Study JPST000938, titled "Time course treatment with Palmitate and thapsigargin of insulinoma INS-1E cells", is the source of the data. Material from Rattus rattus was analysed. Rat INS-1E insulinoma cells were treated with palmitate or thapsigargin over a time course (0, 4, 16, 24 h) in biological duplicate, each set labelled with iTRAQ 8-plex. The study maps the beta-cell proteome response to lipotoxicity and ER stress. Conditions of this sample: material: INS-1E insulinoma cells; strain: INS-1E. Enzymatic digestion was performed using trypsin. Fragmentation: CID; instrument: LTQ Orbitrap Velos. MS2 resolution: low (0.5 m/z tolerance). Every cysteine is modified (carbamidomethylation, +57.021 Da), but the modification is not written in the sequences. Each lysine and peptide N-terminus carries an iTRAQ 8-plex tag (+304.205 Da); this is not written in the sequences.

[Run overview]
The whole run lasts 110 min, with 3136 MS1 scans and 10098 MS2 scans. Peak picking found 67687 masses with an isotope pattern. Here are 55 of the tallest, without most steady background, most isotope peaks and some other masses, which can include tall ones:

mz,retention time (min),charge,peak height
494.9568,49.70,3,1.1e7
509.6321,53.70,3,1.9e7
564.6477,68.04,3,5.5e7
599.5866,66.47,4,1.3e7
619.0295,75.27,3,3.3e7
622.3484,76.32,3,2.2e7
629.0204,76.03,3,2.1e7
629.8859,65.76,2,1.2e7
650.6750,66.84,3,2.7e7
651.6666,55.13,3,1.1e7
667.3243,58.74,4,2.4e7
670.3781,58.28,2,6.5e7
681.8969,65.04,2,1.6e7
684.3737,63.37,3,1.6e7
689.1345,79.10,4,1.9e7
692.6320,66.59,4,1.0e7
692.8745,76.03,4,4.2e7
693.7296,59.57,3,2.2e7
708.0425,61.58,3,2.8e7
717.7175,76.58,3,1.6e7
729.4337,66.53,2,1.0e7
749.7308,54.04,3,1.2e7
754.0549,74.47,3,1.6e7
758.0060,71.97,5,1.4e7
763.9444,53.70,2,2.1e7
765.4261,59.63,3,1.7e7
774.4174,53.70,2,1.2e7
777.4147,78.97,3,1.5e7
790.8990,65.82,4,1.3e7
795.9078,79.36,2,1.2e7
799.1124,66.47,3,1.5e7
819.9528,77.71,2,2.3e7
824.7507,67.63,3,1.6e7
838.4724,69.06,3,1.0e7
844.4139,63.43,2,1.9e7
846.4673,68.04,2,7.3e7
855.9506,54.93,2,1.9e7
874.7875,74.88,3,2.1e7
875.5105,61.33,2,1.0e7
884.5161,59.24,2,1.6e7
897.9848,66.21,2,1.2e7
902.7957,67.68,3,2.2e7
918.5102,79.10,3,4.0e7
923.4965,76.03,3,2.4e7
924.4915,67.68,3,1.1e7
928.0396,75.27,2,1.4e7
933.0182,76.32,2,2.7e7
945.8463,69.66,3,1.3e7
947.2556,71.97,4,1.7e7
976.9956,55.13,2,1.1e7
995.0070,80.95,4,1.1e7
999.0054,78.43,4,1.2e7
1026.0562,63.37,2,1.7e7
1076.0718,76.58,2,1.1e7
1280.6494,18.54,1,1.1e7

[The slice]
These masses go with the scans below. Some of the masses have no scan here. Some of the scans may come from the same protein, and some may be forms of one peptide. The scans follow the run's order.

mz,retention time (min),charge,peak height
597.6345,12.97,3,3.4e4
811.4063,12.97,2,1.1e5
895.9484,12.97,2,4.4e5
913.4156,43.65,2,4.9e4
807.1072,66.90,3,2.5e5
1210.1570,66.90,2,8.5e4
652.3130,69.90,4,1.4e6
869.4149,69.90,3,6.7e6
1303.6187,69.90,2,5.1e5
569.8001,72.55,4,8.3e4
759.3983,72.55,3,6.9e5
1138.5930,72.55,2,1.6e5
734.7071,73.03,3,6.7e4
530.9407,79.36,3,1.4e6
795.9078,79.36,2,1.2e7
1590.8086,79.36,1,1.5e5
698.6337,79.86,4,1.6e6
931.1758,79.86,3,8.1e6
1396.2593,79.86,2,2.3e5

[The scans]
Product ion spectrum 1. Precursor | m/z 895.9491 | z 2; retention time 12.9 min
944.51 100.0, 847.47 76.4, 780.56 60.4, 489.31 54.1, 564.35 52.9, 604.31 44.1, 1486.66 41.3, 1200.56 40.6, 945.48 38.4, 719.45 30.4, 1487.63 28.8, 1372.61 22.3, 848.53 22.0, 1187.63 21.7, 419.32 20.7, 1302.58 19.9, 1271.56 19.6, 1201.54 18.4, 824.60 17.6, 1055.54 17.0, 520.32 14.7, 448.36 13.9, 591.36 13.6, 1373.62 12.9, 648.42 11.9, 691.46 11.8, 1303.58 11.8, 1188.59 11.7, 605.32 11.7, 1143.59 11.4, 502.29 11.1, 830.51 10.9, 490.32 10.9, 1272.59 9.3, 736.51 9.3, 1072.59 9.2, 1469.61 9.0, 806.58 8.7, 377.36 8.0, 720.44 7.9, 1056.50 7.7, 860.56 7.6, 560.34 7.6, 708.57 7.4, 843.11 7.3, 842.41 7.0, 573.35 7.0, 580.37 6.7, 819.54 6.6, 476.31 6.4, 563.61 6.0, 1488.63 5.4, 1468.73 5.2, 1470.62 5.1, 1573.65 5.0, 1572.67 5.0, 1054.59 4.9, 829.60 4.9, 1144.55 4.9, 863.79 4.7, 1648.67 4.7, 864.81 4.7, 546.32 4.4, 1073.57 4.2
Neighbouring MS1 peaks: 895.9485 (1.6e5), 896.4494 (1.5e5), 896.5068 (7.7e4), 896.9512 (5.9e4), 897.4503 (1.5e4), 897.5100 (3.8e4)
Call: NTAGAQPQDDSIGGR (prob. 0.99)
Source protein: E3 ubiquitin-protein ligase TRIP12 (Trip12, F1LP64, Rattus norvegicus)
Peak labels: 419.32 -> b1; 489.31 -> y5; 490.32 -> y5 iso1; 502.29 -> b2-H2O; 520.32 -> b2; 573.35 -> b3-H2O; 591.36 -> b3; 604.31 -> y6; 605.32 -> y6 iso1; 648.42 -> b4; 691.46 -> a5; 719.45 -> b5 or y7; 819.54 -> a6; 830.51 -> b6-NH3; 847.47 -> b6 or y8; 944.51 -> y9; 945.48 -> y9 iso1; 1055.54 -> b8-NH3 or y10-NH3; 1072.59 -> b8 or y10; 1143.59 -> y11; 1144.55 -> y11 iso1; 1187.63 -> b9; 1188.59 -> b9 iso1; 1200.56 -> y12; 1201.54 -> y12 iso1; 1271.56 -> y13; 1272.59 -> y13 iso1; 1302.58 -> b10; 1303.58 -> b10 iso1; 1372.61 -> y14 or b11-NH3

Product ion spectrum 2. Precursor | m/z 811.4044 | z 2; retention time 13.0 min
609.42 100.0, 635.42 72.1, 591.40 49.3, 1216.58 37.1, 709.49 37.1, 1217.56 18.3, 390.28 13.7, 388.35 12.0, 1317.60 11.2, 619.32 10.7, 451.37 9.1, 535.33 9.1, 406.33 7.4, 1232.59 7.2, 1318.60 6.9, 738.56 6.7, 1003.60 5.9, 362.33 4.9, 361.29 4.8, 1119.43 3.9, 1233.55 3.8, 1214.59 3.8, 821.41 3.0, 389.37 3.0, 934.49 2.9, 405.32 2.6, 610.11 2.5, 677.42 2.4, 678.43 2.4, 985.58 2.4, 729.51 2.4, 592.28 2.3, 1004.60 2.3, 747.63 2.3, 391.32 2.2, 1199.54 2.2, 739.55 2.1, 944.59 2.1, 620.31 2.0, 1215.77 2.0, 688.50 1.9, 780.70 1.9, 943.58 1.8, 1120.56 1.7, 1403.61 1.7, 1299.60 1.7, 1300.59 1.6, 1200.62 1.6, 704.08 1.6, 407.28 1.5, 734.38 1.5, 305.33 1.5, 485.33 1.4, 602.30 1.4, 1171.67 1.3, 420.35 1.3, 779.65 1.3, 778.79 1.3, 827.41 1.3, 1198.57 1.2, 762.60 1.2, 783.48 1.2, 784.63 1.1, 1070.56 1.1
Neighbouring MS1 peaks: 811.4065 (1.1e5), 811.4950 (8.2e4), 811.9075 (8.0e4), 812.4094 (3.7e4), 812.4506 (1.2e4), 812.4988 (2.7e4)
Call: TPGQLSDNN(deam)SRQ (prob. 0.95)
Source protein: Similar to Vacuolar protein sorting 26 homolog (VPS26 protein homolog), isoform CRA_a (Vps26b, M0R4K2, Rattus norvegicus)
Peak labels: 390.28 -> y3; 391.32 -> y3 iso1; 406.33 -> b1; 407.28 -> b1 iso1; 619.32 -> y5; 620.31 -> y5 iso1; 738.56 -> b11^2+; 821.41 -> y7; 934.49 -> y8; 985.58 -> b7-H2O; 1003.60 -> b7; 1004.60 -> b7 iso1; 1119.43 -> y10; 1120.56 -> y10 iso1; 1199.54 -> y11-NH3; 1200.62 -> y11-NH3 iso1; 1214.59 -> b9-H2O; 1216.58 -> y11; 1217.56 -> y11 iso1; 1232.59 -> b9; 1233.55 -> b9 iso1

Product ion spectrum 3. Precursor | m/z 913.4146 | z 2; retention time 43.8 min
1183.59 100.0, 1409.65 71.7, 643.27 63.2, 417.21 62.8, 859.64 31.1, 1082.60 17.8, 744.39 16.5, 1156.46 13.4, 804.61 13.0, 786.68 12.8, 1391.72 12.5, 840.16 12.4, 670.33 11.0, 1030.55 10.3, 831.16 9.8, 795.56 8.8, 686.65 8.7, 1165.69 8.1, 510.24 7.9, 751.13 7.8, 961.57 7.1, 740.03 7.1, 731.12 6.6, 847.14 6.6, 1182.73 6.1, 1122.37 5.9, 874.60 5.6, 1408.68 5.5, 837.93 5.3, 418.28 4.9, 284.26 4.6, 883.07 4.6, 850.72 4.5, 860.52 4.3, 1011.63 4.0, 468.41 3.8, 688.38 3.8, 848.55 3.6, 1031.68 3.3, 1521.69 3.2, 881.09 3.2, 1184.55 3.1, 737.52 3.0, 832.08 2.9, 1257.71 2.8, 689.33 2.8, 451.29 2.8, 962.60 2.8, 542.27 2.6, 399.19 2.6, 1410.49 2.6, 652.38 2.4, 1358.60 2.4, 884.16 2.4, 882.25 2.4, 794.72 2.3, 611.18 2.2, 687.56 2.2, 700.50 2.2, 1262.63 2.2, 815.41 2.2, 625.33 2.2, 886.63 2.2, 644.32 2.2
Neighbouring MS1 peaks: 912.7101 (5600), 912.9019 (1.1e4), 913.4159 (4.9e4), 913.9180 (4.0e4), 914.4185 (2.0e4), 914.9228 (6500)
Call: YTTPEDATPEPGED (prob. 0.99)
Source protein: Guanine nucleotide-binding protein G(s) subunit alpha isoforms short (Gnas, P63095, Rattus norvegicus)
Peak labels: 399.19 -> y4-H2O; 417.21 -> y4; 418.28 -> y4 iso1; 468.41 -> b1; 625.33 -> y6-H2O; 643.27 -> y6; 644.32 -> y6 iso1; 652.38 -> b3-H2O; 670.33 -> b3; 744.39 -> y7; 815.41 -> y8; 1011.63 -> b6; 1082.60 -> b7; 1156.46 -> y11; 1165.69 -> b8-H2O; 1183.59 -> b8; 1184.55 -> b8 iso1; 1262.63 -> b9-H2O; 1358.60 -> y13; 1391.72 -> b10-H2O; 1409.65 -> b10; 1410.49 -> b10 iso1

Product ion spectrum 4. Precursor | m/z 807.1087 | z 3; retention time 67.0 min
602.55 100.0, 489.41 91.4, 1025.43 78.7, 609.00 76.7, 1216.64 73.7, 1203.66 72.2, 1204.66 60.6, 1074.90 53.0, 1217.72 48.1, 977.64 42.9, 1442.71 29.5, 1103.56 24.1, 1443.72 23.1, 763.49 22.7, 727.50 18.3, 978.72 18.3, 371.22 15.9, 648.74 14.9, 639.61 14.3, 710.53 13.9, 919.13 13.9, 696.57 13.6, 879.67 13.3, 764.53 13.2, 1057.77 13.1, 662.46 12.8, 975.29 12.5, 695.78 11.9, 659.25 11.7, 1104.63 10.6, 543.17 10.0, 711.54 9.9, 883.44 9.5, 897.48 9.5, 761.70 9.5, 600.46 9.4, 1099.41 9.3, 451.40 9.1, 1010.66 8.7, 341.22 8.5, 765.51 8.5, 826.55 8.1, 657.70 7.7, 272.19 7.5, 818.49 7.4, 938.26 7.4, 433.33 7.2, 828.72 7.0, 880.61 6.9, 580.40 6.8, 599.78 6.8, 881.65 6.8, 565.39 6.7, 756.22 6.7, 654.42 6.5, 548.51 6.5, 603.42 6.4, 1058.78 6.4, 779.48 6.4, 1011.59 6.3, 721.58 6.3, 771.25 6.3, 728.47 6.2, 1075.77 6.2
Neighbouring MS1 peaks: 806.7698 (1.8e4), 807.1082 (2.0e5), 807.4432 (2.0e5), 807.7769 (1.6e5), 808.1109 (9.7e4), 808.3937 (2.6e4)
Call: QTQTPDQLPEPPEALVVPR (prob. 0.99)
Source protein: CDKN1A interacting zinc finger protein 1 (Ciz1, F1LV60, Rattus norvegicus)
Peak labels: 272.19 -> y2; 371.22 -> y3; 433.33 -> b1; 489.41 -> y9^2+; 565.39 -> y5-H2O; 602.55 -> y11^2+; 609.00 -> b8^2+; 654.42 -> y6; 659.25 -> y12^2+; 662.46 -> b3; 763.49 -> b4; 764.53 -> b4 iso1; 879.67 -> y16^2+; 883.44 -> b13^2+; 919.13 -> b14^2+; 977.64 -> y9; 978.72 -> y9 iso1; 1025.43 -> b16^2+; 1074.90 -> b17^2+; 1103.56 -> b7; 1104.63 -> b7 iso1; 1203.66 -> y11; 1204.66 -> y11 iso1; 1216.64 -> b8; 1217.72 -> b8 iso1; 1442.71 -> b10; 1443.72 -> b10 iso1

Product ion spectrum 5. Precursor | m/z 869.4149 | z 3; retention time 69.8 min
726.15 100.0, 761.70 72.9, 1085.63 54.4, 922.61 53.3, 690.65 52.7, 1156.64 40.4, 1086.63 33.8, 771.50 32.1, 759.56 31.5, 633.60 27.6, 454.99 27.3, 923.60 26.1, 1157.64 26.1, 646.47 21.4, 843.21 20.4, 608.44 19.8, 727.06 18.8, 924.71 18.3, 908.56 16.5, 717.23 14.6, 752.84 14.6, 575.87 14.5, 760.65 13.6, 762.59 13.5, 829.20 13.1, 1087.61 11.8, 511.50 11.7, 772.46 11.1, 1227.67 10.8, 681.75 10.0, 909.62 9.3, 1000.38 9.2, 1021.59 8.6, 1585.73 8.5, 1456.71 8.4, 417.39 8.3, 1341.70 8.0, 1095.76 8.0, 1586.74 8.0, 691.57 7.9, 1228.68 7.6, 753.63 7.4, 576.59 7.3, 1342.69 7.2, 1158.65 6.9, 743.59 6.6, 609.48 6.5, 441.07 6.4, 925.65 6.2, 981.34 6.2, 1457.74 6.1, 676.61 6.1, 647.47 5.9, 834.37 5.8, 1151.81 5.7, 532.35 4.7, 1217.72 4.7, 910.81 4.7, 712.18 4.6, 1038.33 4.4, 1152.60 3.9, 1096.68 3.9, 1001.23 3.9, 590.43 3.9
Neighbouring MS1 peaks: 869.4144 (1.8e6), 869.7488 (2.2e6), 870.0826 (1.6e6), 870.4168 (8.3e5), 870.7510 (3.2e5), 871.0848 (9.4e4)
Call: SSEYHLEDNAAYYLNDLER (prob. 0.99)
Source protein: Guanine nucleotide-binding protein G(z) subunit alpha (Gnaz, P19627, Rattus norvegicus)
Peak labels: 417.39 -> y3; 454.99 -> b5^2+; 511.50 -> b6^2+; 532.35 -> y4; 575.87 -> b7^2+; 590.43 -> b3-H2O; 608.44 -> b3; 609.48 -> b3 iso1; 633.60 -> b8^2+; 646.47 -> y5; 647.47 -> y5 iso1; 690.65 -> b9^2+; 717.23 -> b10-H2O^2+; 726.15 -> b10^2+; 743.59 -> a4; 759.56 -> y6; 760.65 -> y6 iso1; 761.70 -> b11^2+; 771.50 -> b4; 772.46 -> b4 iso1; 843.21 -> b12^2+; 908.56 -> b5; 909.62 -> b5 iso1; 922.61 -> y7; 923.60 -> y7 iso1; 981.34 -> b14^2+; 1000.38 -> y16^2+; 1021.59 -> b6; 1038.33 -> b15^2+; 1085.63 -> y8; 1086.63 -> y8 iso1; 1095.76 -> b16^2+; 1156.64 -> y9; 1157.64 -> y9 iso1; 1227.67 -> y10; 1228.68 -> y10 iso1; 1341.70 -> y11; 1342.69 -> y11 iso1; 1456.71 -> y12; 1457.74 -> y12 iso1; 1585.73 -> y13; 1586.74 -> y13 iso1

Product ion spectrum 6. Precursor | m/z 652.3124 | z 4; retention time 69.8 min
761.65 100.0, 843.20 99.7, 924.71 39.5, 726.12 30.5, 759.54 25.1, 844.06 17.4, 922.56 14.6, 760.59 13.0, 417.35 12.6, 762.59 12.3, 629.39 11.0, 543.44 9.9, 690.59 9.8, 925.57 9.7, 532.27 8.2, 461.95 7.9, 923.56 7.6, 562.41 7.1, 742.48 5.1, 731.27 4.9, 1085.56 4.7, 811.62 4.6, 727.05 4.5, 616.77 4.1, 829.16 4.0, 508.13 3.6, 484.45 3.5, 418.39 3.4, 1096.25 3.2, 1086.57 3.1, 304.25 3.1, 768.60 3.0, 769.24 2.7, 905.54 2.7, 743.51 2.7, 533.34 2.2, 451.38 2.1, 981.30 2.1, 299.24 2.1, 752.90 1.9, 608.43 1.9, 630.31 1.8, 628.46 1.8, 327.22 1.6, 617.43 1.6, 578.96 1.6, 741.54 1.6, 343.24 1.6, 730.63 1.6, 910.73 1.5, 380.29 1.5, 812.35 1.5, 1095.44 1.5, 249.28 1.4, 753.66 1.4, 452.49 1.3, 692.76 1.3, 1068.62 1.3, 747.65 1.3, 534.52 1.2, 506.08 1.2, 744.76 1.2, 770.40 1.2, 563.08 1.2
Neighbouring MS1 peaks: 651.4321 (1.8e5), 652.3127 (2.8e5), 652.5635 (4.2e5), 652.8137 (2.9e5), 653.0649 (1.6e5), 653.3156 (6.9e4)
The same neutral mass as scan 5, at another charge and at about the same time. The peaks in common include that scan's b11^2+, b12^2+, b14^2+, y3, y4, y6, y7 and y8.
Call: SSEYHLEDNAAYYLNDLER (prob. 0.99)
Source protein: Guanine nucleotide-binding protein G(z) subunit alpha (Gnaz, P19627, Rattus norvegicus)
Peak labels: 304.25 -> y2; 417.35 -> y3; 418.39 -> y3 iso1; 451.38 -> a2; 461.95 -> y7^2+; 532.27 -> y4; 533.34 -> y4 iso1; 543.44 -> y8^2+; 629.39 -> y5-NH3; 630.31 -> y5-NH3 iso1; 690.59 -> b9^2+; 726.12 -> b10^2+; 742.48 -> y6-NH3; 759.54 -> y6; 760.59 -> y6 iso1; 761.65 -> b11^2+; 843.20 -> b12^2+; 905.54 -> y7-NH3; 922.56 -> y7; 923.56 -> y7 iso1; 924.71 -> b13^2+; 981.30 -> b14^2+; 1085.56 -> y8; 1086.57 -> y8 iso1

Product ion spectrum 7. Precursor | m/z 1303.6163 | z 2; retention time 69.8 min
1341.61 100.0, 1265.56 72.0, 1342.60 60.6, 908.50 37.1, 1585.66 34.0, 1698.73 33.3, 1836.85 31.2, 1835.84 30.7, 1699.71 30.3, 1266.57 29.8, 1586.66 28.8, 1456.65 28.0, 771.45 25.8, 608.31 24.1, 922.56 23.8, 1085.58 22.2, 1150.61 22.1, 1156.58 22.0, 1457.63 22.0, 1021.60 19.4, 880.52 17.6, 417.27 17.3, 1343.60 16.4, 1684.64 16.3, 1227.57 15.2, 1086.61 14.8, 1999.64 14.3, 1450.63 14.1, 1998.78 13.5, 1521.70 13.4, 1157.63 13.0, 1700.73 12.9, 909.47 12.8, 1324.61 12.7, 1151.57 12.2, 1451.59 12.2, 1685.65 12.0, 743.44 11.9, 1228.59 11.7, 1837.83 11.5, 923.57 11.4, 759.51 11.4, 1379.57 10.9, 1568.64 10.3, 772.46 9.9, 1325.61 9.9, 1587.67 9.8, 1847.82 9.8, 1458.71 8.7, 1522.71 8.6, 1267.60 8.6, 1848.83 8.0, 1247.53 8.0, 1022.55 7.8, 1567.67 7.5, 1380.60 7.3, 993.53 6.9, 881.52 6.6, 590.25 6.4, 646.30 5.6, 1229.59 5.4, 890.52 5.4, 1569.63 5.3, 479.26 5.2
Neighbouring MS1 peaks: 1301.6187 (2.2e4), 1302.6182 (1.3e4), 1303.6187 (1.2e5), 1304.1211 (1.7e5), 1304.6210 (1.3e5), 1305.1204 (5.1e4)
The same neutral mass as scan 6, in a different charge state and at about the same time. Recurring here: scan 6's y3, y6, y7 and y8.
Call: SSEYHLEDNAAYYLNDLER (prob. 0.99)
Source protein: Guanine nucleotide-binding protein G(z) subunit alpha (Gnaz, P19627, Rattus norvegicus)
Peak labels: 417.27 -> y3; 479.26 -> b2; 590.25 -> b3-H2O; 608.31 -> b3; 646.30 -> y5; 743.44 -> a4; 759.51 -> y6; 771.45 -> b4; 772.46 -> b4 iso1; 880.52 -> a5; 890.52 -> b5-H2O; 908.50 -> b5; 909.47 -> b5 iso1; 922.56 -> y7; 923.57 -> y7 iso1; 993.53 -> a6; 1021.60 -> b6; 1022.55 -> b6 iso1; 1085.58 -> y8; 1086.61 -> y8 iso1; 1150.61 -> b7; 1151.57 -> b7 iso1; 1156.58 -> y9; 1157.63 -> y9 iso1; 1227.57 -> y10; 1228.59 -> y10 iso1; 1247.53 -> b8-H2O; 1265.56 -> b8; 1266.57 -> b8 iso1; 1324.61 -> y11-NH3; 1325.61 -> y11-NH3 iso1; 1341.61 -> y11; 1342.60 -> y11 iso1; 1379.57 -> b9; 1380.60 -> b9 iso1; 1450.63 -> b10; 1451.59 -> b10 iso1; 1456.65 -> y12; 1457.63 -> y12 iso1; 1521.70 -> b11; 1522.71 -> b11 iso1; 1567.67 -> y13-H2O; 1568.64 -> y13-NH3; 1569.63 -> y13-NH3 iso1; 1585.66 -> y13; 1586.66 -> y13 iso1; 1684.64 -> b12; 1685.65 -> b12 iso1; 1698.73 -> y14; 1699.71 -> y14 iso1; 1835.84 -> y15; 1836.85 -> y15 iso1; 1847.82 -> b13; 1848.83 -> b13 iso1; 1998.78 -> y16; 1999.64 -> y16 iso1

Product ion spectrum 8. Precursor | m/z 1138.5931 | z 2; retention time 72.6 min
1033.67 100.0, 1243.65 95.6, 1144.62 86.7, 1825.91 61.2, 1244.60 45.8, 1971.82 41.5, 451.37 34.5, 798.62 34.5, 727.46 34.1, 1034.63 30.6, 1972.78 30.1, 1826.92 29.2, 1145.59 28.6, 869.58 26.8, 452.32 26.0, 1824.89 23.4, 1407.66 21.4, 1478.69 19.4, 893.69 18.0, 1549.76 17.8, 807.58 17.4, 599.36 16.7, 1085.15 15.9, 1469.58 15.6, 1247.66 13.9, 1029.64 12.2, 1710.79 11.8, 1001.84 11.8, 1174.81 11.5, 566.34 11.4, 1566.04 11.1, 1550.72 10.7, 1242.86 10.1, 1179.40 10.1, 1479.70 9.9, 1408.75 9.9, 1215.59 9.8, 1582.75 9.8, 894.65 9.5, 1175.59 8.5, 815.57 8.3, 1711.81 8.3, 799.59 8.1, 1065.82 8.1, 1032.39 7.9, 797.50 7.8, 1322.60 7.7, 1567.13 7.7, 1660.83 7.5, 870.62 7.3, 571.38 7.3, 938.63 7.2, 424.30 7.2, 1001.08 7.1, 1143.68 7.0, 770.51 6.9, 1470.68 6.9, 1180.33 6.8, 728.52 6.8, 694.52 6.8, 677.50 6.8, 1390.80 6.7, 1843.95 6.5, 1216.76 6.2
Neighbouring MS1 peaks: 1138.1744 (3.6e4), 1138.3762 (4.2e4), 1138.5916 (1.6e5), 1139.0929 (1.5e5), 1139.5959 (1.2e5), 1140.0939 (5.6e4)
Call: FFQAACDVPELQDK (prob. 0.99)
Source protein: IQ motif containing GTPase activating protein 1 (Iqgap1, A0A8I6AJK7, Rattus norvegicus)
Peak labels: 424.30 -> a1; 451.37 -> y1; 566.34 -> y2; 571.38 -> a2; 599.36 -> b2; 677.50 -> y3-NH3; 694.52 -> y3; 727.46 -> b3; 728.52 -> b3 iso1; 770.51 -> a4; 798.62 -> b4; 799.59 -> b4 iso1; 807.58 -> y4; 869.58 -> b5; 870.62 -> b5 iso1; 1029.64 -> b6; 1033.67 -> y6; 1034.63 -> y6 iso1; 1144.62 -> b7; 1145.59 -> b7 iso1; 1215.59 -> a8; 1243.65 -> b8; 1244.60 -> b8 iso1; 1247.66 -> y8; 1322.60 -> b9-H2O; 1390.80 -> y9-NH3; 1407.66 -> y9; 1408.75 -> y9 iso1; 1469.58 -> b10; 1470.68 -> b10 iso1; 1478.69 -> y10; 1479.70 -> y10 iso1; 1549.76 -> y11; 1550.72 -> y11 iso1; 1582.75 -> b11; 1660.83 -> y12-NH3; 1710.79 -> b12; 1711.81 -> b12 iso1; 1824.89 -> y13; 1825.91 -> b13; 1826.92 -> b13 iso1

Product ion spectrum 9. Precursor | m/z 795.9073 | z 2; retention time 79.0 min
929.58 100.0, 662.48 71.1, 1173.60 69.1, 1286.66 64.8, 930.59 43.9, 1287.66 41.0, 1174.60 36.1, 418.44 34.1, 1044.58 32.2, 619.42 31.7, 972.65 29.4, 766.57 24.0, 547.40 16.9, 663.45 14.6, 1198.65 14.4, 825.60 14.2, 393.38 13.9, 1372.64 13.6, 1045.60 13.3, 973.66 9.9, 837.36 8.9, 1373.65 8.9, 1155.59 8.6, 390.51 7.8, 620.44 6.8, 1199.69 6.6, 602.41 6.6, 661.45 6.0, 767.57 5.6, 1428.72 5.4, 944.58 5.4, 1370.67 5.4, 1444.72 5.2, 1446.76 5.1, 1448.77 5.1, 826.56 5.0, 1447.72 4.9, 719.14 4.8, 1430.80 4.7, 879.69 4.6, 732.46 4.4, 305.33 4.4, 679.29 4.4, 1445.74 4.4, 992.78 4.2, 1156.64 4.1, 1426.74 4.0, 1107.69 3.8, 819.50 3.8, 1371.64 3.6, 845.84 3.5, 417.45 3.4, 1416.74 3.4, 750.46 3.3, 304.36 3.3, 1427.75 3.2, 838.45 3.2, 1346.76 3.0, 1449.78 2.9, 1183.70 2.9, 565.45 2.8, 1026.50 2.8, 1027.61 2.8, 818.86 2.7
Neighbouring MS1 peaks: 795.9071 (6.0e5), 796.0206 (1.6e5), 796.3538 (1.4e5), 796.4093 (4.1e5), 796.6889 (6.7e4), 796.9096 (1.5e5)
Call: IEDYFPEFAR (prob. 0.99)
Source protein: Guanine nucleotide-binding protein G(s) subunit alpha isoforms short (Gnas, P63095, Rattus norvegicus)
Peak labels: 390.51 -> a1; 393.38 -> y3; 418.44 -> b1; 547.40 -> b2; 602.41 -> y5-NH3; 619.42 -> y5; 620.44 -> y5 iso1; 662.48 -> b3; 663.45 -> b3 iso1; 766.57 -> y6; 767.57 -> y6 iso1; 825.60 -> b4; 826.56 -> b4 iso1; 929.58 -> y7; 930.59 -> y7 iso1; 944.58 -> a5; 972.65 -> b5; 973.66 -> b5 iso1; 1026.50 -> y8-H2O; 1044.58 -> y8; 1045.60 -> y8 iso1; 1155.59 -> y9-H2O; 1173.60 -> y9; 1174.60 -> y9 iso1; 1198.65 -> b7; 1199.69 -> b7 iso1; 1416.74 -> b9

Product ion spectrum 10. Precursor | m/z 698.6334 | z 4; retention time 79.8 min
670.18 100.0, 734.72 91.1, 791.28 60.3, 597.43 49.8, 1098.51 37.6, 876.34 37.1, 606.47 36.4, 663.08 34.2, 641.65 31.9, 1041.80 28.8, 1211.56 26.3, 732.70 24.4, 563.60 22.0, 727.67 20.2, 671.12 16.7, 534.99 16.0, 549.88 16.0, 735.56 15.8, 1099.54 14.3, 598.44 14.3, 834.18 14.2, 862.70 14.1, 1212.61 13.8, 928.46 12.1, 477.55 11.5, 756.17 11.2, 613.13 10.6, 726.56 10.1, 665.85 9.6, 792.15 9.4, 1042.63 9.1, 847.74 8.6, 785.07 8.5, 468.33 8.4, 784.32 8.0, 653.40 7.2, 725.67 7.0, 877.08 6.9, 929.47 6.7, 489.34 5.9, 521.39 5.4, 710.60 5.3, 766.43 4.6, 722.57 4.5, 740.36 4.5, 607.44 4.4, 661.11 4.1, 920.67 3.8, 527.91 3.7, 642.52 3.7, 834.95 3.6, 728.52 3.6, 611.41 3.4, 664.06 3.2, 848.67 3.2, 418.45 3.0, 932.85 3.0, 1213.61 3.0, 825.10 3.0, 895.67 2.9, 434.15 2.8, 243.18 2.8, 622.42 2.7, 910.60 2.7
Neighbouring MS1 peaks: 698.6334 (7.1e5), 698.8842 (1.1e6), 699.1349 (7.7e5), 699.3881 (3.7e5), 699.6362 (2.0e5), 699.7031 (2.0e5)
Call: YEESDLGLLEGGVGDSRLPLVLR (prob. 0.99)
Source protein: Actin-histidine N-methyltransferase (Setd3, G3V6U9, Rattus norvegicus)
Peak labels: 468.33 -> b1; 477.55 -> y8^2+; 527.91 -> y15^3+; 534.99 -> y9^2+; 549.88 -> b7^2+; 563.60 -> y10^2+; 597.43 -> y5 or b2; 606.47 -> b8^2+; 613.13 -> y11^2+; 641.65 -> y12^2+; 663.08 -> b9^2+; 670.18 -> y13^2+; 710.60 -> y6; 726.56 -> b3 or y21-H2O^3+; 727.67 -> b10^2+; 732.70 -> y21^3+; 734.72 -> y14^2+; 756.17 -> b11^2+; 784.32 -> b12^2+; 791.28 -> y15^2+; 825.10 -> b13-H2O^2+; 834.18 -> b13^2+; 847.74 -> y16^2+; 862.70 -> b14^2+; 876.34 -> y17^2+; 928.46 -> b5; 929.47 -> b5 iso1; 932.85 -> y18^2+; 1041.80 -> b17^2+; 1098.51 -> b7 or y21^2+; 1211.56 -> b8; 1212.61 -> b8 iso1

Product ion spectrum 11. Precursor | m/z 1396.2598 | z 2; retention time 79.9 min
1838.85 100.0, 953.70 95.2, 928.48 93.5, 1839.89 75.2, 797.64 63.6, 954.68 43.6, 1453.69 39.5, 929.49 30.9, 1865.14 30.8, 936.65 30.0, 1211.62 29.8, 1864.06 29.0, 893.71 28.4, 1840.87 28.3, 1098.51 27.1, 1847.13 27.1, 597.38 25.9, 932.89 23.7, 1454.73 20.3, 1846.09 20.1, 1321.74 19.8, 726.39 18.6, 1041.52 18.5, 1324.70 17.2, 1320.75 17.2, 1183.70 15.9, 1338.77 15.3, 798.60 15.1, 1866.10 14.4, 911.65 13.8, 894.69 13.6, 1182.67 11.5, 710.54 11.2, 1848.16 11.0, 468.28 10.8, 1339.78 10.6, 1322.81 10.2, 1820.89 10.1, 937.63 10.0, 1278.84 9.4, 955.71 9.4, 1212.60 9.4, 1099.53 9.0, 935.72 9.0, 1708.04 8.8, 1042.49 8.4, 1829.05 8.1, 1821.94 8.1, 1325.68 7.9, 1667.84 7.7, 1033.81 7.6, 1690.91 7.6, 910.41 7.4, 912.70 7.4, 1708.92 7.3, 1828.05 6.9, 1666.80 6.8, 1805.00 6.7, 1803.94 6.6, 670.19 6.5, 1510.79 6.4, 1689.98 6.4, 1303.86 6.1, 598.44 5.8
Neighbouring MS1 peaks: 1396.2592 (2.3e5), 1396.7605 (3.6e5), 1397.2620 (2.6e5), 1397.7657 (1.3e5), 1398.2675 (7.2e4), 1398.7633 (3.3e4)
The same neutral mass as scan 10, in a different charge state and at about the same time. The peaks in common include that scan's b1, b5, b8, y6, y13^2+ and y18^2+.
Call: YEESDLGLLEGGVGDSRLPLVLR (prob. 0.99)
Source protein: Actin-histidine N-methyltransferase (Setd3, G3V6U9, Rattus norvegicus)
Peak labels: 468.28 -> b1; 597.38 -> y5 or b2; 670.19 -> y13^2+; 710.54 -> y6; 726.39 -> b3; 910.41 -> b5-H2O; 928.48 -> b5; 929.49 -> b5 iso1; 932.89 -> y18^2+; 936.65 -> y8-NH3; 937.63 -> y8-NH3 iso1; 953.70 -> y8; 954.68 -> y8 iso1; 1033.81 -> y20^2+; 1041.52 -> b6; 1042.49 -> b6 iso1; 1098.51 -> b7; 1099.53 -> b7 iso1; 1183.70 -> a8; 1211.62 -> b8; 1212.60 -> b8 iso1; 1320.75 -> y13-H2O; 1321.74 -> y13-NH3; 1322.81 -> y13-NH3 iso1; 1324.70 -> b9; 1325.68 -> b9 iso1; 1338.77 -> y13; 1339.78 -> y13 iso1; 1453.69 -> b10; 1454.73 -> b10 iso1; 1510.79 -> b11; 1666.80 -> b13; 1667.84 -> b13 iso1; 1820.89 -> b15-H2O; 1821.94 -> b15-H2O iso1; 1838.85 -> b15; 1839.89 -> b15 iso1; 1846.09 -> y18-H2O; 1847.13 -> y18-NH3; 1848.16 -> y18-NH3 iso1; 1864.06 -> y18; 1865.14 -> y18 iso1

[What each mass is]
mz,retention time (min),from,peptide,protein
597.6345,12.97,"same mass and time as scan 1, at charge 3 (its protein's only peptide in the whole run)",NTAGAQPQDDSIGGR,Trip12 (rests on one peptide)
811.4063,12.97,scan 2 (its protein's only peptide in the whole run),TPGQLSDNN(deam)SRQ,Vps26b (rests on one peptide)
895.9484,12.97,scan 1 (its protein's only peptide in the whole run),NTAGAQPQDDSIGGR,Trip12 (rests on one peptide)
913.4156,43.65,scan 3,YTTPEDATPEPGED,Gnas
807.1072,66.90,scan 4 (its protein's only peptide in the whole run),QTQTPDQLPEPPEALVVPR,Ciz1 (rests on one peptide)
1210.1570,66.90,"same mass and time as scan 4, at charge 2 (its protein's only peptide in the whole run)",QTQTPDQLPEPPEALVVPR,Ciz1 (rests on one peptide)
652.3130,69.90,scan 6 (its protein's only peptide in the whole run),SSEYHLEDNAAYYLNDLER,Gnaz (rests on one peptide)
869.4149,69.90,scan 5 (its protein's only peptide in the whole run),SSEYHLEDNAAYYLNDLER,Gnaz (rests on one peptide)
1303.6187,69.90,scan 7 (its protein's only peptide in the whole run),SSEYHLEDNAAYYLNDLER,Gnaz (rests on one peptide)
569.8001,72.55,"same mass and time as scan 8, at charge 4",FFQAACDVPELQDK,Iqgap1
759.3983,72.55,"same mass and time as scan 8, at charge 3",FFQAACDVPELQDK,Iqgap1
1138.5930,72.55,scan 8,FFQAACDVPELQDK,Iqgap1
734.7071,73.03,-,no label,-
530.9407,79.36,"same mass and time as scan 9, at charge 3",IEDYFPEFAR,Gnas
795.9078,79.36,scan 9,IEDYFPEFAR,Gnas
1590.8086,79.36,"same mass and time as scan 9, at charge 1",IEDYFPEFAR,Gnas
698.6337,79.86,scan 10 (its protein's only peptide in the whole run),YEESDLGLLEGGVGDSRLPLVLR,Setd3 (rests on one peptide)
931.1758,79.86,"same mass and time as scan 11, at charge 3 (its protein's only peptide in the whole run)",YEESDLGLLEGGVGDSRLPLVLR,Setd3 (rests on one peptide)
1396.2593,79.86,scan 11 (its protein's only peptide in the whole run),YEESDLGLLEGGVGDSRLPLVLR,Setd3 (rests on one peptide)

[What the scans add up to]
- Scans 3 and 9: 2 peptides of Guanine nucleotide-binding protein G(s) subunit alpha isoforms short (Gnas, P63095, Rattus norvegicus). These scans cover residues 308-331 of its 394 residues.